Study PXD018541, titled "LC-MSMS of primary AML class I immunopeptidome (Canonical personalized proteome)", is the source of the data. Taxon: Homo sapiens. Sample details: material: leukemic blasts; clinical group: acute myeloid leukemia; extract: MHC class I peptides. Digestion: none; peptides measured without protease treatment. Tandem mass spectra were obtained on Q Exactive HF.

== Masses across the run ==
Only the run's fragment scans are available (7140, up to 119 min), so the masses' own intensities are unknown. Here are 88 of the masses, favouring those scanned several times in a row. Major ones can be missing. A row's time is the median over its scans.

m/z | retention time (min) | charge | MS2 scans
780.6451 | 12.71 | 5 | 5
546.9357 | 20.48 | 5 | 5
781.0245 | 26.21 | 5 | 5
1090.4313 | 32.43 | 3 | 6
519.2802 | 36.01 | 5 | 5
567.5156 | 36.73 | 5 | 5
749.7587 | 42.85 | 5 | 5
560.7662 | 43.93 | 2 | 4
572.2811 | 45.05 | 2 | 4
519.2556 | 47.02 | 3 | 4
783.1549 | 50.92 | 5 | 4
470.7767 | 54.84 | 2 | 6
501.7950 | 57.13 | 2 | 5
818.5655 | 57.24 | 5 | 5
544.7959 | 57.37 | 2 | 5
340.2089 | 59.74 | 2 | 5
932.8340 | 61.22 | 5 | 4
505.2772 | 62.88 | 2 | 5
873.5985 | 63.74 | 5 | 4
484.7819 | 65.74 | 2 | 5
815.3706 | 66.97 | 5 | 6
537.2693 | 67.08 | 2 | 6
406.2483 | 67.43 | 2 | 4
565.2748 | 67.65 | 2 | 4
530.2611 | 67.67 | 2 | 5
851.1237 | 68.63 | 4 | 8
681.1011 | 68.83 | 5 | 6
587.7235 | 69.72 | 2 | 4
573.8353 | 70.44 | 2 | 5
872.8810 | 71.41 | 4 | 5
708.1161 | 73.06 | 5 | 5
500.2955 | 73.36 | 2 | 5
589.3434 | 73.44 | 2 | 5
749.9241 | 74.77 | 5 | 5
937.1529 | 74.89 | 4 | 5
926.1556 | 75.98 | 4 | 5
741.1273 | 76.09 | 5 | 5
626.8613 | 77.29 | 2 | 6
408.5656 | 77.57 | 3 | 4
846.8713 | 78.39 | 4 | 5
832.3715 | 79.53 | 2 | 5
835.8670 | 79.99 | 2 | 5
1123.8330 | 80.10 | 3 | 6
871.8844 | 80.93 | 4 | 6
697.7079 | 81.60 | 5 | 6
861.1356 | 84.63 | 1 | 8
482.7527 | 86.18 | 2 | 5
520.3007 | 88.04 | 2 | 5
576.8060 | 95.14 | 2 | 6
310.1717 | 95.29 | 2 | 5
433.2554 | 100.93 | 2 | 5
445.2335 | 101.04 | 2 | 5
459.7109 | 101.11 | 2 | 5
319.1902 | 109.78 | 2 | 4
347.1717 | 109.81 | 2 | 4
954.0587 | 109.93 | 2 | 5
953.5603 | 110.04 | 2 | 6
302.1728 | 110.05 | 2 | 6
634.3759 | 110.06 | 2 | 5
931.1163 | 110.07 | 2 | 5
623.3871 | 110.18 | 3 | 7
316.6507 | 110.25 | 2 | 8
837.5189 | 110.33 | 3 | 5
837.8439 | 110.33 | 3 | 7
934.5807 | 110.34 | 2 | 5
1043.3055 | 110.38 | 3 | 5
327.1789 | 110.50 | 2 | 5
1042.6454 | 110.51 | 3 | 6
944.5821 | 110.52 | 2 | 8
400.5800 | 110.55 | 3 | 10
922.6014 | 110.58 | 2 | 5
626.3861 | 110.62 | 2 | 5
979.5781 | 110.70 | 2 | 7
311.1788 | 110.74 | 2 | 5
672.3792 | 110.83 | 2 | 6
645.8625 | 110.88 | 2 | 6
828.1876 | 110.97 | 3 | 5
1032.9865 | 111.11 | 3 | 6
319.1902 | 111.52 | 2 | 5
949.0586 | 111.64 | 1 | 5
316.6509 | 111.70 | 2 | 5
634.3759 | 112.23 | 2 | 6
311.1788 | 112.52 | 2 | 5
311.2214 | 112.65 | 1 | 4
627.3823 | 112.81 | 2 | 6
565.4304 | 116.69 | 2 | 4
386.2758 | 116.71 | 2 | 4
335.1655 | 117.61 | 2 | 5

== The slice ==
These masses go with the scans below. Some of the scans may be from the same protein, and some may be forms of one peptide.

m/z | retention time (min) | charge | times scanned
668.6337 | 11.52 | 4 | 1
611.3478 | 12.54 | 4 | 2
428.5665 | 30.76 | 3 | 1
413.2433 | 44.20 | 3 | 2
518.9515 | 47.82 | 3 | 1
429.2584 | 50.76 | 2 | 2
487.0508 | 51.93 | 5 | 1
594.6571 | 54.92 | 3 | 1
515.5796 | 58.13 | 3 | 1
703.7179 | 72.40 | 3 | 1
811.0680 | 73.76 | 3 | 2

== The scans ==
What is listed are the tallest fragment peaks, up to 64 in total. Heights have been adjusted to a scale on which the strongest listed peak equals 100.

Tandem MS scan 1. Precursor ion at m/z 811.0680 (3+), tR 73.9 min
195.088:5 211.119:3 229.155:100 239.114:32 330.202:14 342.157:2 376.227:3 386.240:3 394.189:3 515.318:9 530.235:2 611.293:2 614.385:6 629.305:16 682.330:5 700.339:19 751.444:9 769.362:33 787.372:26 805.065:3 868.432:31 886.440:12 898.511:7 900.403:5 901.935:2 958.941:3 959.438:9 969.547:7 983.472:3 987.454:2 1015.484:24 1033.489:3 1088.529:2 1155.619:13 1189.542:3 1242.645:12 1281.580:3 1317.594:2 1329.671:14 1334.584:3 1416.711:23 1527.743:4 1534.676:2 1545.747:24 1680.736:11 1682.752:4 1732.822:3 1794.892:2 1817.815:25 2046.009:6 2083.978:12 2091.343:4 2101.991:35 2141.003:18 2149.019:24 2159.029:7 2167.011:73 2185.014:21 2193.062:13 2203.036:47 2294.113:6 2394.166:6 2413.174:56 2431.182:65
Matches:
  HTFSGVASVESSSGEAFHVGKTPI (confidence 99%)
Identified fragments: 229.155 y2 | 330.202 y3 | 515.318 y5 | 614.385 y6 | 751.444 y7 | 376.227 y7++ | 898.511 y8 | 969.547 y9 | 1155.619 y11 | 1242.645 y12 | 1329.671 y13 | 1416.711 y14 | 1545.747 y15 | 2046.009 y21 | 2193.062 y22 | 2294.113 y23 | 239.114 b2 | 530.235 b5 | 629.305 b6 | 700.339 b7 | 787.372 b8 | 394.189 b8++ | 886.440 b9 | 1015.484 b10 | 1189.542 b12 | 1680.736 b17 | 1817.815 b18 | 958.941 b19++ | 987.454 b20++ | 2101.991 b21 | 2203.036 b22 | 1527.743 y15-H2O | 1088.529 y22-NH3++ | 611.293 b6-H2O | 682.330 b7-H2O | 769.362 b8-H2O | 868.432 b9-H2O | 900.403 b18-H2O++ | 2083.978 b21-H2O | 2185.014 b22-H2O | 211.119 a2 | 805.065 precursor-H2O+++ | 2431.182 precursor | 386.240 int VGKT

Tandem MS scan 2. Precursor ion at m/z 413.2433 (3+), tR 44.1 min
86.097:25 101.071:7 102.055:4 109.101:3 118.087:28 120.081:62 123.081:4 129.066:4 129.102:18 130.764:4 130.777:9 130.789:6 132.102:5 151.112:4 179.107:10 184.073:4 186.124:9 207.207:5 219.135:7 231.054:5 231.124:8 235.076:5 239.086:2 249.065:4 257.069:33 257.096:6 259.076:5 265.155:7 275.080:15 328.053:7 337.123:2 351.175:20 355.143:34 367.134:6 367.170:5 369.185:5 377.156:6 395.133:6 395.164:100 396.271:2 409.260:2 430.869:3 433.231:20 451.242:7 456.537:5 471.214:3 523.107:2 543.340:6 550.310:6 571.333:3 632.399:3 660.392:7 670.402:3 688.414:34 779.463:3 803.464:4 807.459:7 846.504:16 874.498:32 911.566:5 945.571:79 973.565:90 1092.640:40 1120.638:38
Matches:
  GAGKHVPRAVFV (confidence 99%)
Identified fragments: 118.087 y1 | 265.155 y2 | 688.414 y6 | 129.066 b2 | 451.242 b5 | 550.310 b6 | 803.464 b8 | 874.498 b9 | 973.565 b10 | 1120.638 b11 | 1092.640 y10-NH3 | 433.231 b5-H2O | 101.071 a2 | 846.504 a9 | 945.571 a10 | 186.124 int GK | 571.333 int PRAVF | 120.081 F immonium

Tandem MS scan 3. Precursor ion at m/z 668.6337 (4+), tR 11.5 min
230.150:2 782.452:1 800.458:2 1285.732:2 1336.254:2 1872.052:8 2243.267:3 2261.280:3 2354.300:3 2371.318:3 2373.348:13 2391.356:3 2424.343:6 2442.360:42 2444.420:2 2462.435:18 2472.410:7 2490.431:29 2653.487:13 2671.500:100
Matches:
  TKAQKKDGKKRKRSRKESYSVY (confidence 90%)
Identified fragments: 1872.052 y15 | 2243.267 y18 | 2371.318 y19 | 2442.360 y20 | 1285.732 y21++ | 230.150 b2 | 800.458 b7 | 2391.356 b20 | 2490.431 b21 | 2354.300 y19-NH3 | 2424.343 y20-H2O | 782.452 b7-H2O | 2373.348 b20-H2O | 2472.410 b21-H2O | 2462.435 a21 | 1336.254 precursor++ | 2671.500 precursor

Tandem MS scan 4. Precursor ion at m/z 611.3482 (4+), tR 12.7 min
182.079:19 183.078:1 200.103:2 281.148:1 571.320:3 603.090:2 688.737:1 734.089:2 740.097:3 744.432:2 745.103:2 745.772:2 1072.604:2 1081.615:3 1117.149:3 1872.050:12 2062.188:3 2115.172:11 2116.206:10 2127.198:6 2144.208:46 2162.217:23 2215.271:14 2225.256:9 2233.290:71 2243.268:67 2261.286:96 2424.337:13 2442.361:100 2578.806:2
Against scan 3, this peptide measures about 229.14 Da lighter. The peaks in common include that scan's y15 and y18. Moved by the same mass: that scan's b7 to 571.320 (b5 here), b20 to 2162.217 (b18 here), b21 to 2261.286 (b19 here).
Matches:
  AQKKDGKKRKRSRKESYSVY (confidence 90%)
Identified fragments: 182.079 y1 | 281.148 y2 | 1872.050 y15 | 2115.172 y17 | 2243.268 y18 | 200.103 b2 | 571.320 b5 | 2162.217 b18 | 1081.615 b18++ | 2261.286 b19 | 2225.256 y18-H2O | 183.078 b2-NH3 | 2144.208 b18-H2O | 1072.604 b18-H2O++ | 2233.290 a19 | 2442.361 precursor

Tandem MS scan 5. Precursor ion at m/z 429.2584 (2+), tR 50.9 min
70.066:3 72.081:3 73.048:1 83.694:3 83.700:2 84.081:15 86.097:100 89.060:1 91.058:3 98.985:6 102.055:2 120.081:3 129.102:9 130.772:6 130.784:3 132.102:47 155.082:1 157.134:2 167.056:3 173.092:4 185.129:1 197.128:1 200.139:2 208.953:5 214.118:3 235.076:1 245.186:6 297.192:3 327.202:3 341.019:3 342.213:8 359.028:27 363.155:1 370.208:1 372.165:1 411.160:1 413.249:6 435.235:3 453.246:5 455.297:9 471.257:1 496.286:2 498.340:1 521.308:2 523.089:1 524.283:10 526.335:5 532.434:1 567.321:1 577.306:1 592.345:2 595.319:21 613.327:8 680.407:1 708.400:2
Matches:
  KALAAAEAI (confidence 60%)
  LQQTAALL (confidence 5%)
  none of these (confidence 35%)
The fragments do not clearly separate these candidates.
Identified fragments (first sequence): 132.102 y1 | 200.139 b2 | 455.297 b5 | 526.335 b6 | 185.129 y2-H2O | 708.400 b8-H2O | 498.340 a6 | 214.118 int AAA | 327.202 int ALAA | 84.081 K-NH3 immonium | 86.097 L/I immonium | 102.055 E immonium

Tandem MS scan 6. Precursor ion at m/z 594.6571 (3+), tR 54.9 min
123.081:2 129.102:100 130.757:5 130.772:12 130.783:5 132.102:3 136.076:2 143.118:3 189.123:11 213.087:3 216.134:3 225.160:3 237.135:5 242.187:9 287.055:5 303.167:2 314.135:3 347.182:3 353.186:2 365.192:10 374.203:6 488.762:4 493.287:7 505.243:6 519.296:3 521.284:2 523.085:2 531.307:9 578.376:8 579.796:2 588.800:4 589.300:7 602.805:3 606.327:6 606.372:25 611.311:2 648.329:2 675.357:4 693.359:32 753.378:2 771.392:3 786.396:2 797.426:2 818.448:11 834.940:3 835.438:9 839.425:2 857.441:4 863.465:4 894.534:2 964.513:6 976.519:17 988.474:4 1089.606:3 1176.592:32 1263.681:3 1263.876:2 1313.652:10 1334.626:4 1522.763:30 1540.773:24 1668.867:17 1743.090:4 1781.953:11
Matches:
  LKQVHPDTGISSKAMGI (confidence 99%)
Identified fragments: 132.102 y1 | 189.123 y2 | 519.296 y5 | 606.327 y6 | 693.359 y7 | 347.182 y7++ | 863.465 y9 | 964.513 y10 | 1176.592 y12 | 588.800 y12++ | 1313.652 y13 | 1540.773 y15 | 1668.867 y16 | 834.940 y16++ | 242.187 b2 | 606.372 b5 | 818.448 b7 | 976.519 b9 | 488.762 b9++ | 1089.606 b10 | 797.426 b15++ | 589.300 y6-NH3 | 579.796 y12-H2O++ | 648.329 y13-H2O++ | 1522.763 y15-H2O | 225.160 b2-NH3 | 578.376 a5 | 1781.953 precursor | 213.087 int PD | 216.134 int SK | 237.135 int VH | 303.167 int SSK | 314.135 int PDT | 365.192 int QVH | 374.203 int SSKA | 493.287 int KQVH

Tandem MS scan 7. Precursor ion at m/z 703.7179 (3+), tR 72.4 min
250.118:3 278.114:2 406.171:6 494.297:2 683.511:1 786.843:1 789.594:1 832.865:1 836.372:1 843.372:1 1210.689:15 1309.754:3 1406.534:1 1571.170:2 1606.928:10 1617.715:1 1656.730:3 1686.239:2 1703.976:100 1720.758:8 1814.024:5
Matches:
  NYQPPTVVPGGDLAKVQRAV (confidence 90%)
Identified fragments: 1210.689 y12 | 1309.754 y13 | 1606.928 y16 | 1703.976 y17 | 278.114 b2 | 406.171 b3 | 1814.024 y18-H2O | 250.118 a2 | 494.297 int PPTVV

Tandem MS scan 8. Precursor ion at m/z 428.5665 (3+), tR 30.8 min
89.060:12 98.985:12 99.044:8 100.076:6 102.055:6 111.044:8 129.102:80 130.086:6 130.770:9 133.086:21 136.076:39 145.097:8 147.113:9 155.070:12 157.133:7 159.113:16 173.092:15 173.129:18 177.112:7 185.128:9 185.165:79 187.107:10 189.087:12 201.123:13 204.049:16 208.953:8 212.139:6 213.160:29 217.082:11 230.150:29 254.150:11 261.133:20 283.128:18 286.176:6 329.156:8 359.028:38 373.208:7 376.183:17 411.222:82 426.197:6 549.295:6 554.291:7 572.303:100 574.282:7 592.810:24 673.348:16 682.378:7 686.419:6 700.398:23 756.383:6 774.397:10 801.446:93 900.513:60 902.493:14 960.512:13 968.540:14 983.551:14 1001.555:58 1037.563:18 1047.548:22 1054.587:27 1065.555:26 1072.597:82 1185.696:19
Matches:
  VSEGTKAVTKYT (confidence 98%)
Identified fragments: 283.128 y2 | 411.222 y3 | 682.378 y6 | 968.540 y9 | 549.295 y10++ | 592.810 y11++ | 187.107 b2 | 673.348 b7 | 1001.555 b10 | 102.055 y1-H2O | 983.551 b10-H2O | 159.113 a2 | 136.076 Y immonium

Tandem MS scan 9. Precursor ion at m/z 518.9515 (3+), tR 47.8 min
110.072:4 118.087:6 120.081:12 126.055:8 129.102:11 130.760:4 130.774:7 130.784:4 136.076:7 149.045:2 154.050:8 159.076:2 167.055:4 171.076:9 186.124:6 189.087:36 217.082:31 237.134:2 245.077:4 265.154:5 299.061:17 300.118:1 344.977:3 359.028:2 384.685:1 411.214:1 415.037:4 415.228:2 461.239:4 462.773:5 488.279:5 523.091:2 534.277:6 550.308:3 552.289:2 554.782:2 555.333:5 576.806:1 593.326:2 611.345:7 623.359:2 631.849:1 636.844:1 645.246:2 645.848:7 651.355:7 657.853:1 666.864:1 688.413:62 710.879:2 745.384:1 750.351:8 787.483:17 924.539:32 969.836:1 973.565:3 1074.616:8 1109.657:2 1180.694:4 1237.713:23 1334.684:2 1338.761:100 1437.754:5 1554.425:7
Against scan 2, the neutral mass is about 317.12 Da heavier. The peaks in common include scan 2's y1, y2 and y6. Moved by the same mass: that scan's b11 to 1437.754 (b14 here).
Matches:
  SETGAGKHVPRAVFV (confidence 99%)
Identified fragments: 118.087 y1 | 265.154 y2 | 688.413 y6 | 787.483 y7 | 924.539 y8 | 462.773 y8++ | 1109.657 y10 | 555.333 y10++ | 1180.694 y11 | 1237.713 y12 | 1338.761 y13 | 217.082 b2 | 384.685 b8++ | 645.848 b13++ | 1437.754 b14 | 300.118 b3-H2O | 750.351 b8-H2O | 636.844 b13-H2O++ | 189.087 a2 | 159.076 int TG | 186.124 int GK | 237.134 int HV | 110.072 H immonium | 120.081 F immonium

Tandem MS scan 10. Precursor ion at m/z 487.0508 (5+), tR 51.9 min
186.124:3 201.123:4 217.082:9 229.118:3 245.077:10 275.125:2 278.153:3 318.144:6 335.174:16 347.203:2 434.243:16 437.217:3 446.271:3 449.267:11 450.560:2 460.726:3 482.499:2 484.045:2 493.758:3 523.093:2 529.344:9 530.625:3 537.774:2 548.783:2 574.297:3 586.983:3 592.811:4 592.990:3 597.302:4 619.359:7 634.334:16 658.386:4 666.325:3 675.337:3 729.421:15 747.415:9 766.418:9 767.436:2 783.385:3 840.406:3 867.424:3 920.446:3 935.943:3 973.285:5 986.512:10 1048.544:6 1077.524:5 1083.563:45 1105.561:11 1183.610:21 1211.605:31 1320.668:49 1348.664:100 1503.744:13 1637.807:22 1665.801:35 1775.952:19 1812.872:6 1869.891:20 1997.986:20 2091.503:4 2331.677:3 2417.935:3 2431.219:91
Matches:
  HHRINFDKYHPGYFGKVGMK (confidence 99%)
Identified fragments: 278.153 y2 | 335.174 y3 | 434.243 y4 | 619.359 y6 | 986.512 y9 | 493.758 y9++ | 1083.563 y10 | 275.125 b2 | 920.446 b7 | 460.726 b7++ | 1048.544 b8 | 1211.605 b9 | 1348.664 b10 | 1665.801 b13 | 1812.872 b14 | 1869.891 b15 | 1997.986 b16 | 318.144 y3-NH3 | 935.943 y16-NH3++ | 597.302 b9-H2O++ | 666.325 b10-NH3++ | 1183.610 a9 | 1320.668 a10 | 1637.807 a13 | 2431.219 precursor | 186.124 int GK

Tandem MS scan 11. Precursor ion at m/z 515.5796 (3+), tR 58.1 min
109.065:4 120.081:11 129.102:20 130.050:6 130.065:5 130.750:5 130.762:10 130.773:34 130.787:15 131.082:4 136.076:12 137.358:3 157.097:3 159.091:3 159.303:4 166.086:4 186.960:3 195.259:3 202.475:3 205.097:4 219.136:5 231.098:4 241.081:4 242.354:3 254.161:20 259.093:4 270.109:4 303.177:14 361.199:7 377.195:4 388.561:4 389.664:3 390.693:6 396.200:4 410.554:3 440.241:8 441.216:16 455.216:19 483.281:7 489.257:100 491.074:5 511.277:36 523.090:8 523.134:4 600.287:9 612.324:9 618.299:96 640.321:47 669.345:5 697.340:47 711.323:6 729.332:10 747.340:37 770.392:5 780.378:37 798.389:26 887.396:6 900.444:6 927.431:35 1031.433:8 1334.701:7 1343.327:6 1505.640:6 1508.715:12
Matches:
  RPWAEGTEEGARW (confidence 99%)
Identified fragments: 205.097 y1 | 361.199 y2 | 489.257 y4 | 618.299 y5 | 747.340 y6 | 254.161 b2 | 440.241 b3 | 511.277 b4 | 640.321 b5 | 697.340 b6 | 798.389 b7 | 927.431 b8 | 600.287 y5-H2O | 729.332 y6-H2O | 887.396 y8-H2O | 780.378 b7-H2O | 390.693 b7-H2O++ | 455.216 b8-H2O++ | 483.281 a4 | 612.324 a5 | 669.345 a6 | 770.392 a7 | 231.098 int TE | 241.081 int EE-H2O | 259.093 int EE | 159.091 W immonium

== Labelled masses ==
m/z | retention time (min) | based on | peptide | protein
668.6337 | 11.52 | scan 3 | TKAQKKDGKKRKRSRKESYSVY | H2BC9 (or a close relative)
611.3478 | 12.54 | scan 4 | AQKKDGKKRKRSRKESYSVY | H2BC9 (or a close relative)
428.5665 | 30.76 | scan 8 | VSEGTKAVTKYT | H2BC9 (or a close relative)
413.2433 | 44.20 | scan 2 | GAGKHVPRAVFV | TUBA1A (or a close relative)
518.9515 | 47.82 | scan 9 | SETGAGKHVPRAVFV | TUBA1A (or a close relative)
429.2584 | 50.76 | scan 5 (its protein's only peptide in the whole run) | KALAAAEAI (uncertain) | FAM161A, if the peptide is right (rests on one peptide)
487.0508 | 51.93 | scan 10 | HHRINFDKYHPGYFGKVGMK | RPL27A
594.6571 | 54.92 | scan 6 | LKQVHPDTGISSKAMGI | H2BC9 (or a close relative)
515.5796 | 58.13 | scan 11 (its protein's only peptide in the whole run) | RPWAEGTEEGARW | OS9 (rests on one peptide)
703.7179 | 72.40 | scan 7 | NYQPPTVVPGGDLAKVQRAV | TUBA1A (or a close relative)
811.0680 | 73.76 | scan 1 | HTFSGVASVESSSGEAFHVGKTPI | AHSG of Bos taurus, a contaminant

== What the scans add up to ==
- Scans 2, 7 and 9: 3 peptides of Tubulin alpha-1A chain (TUBA1A, Q71U36). These scans cover residues 54-68 and 356-375 of its 451 residues. Each could also come from a close relative.
- Scans 3, 4, 6 and 8: 4 peptides of Histone H2B type 1-H (H2BC9, Q93079). These scans cover residues 20-41, 46-62 and 112-123 of its 126 residues. Each could also come from a close relative.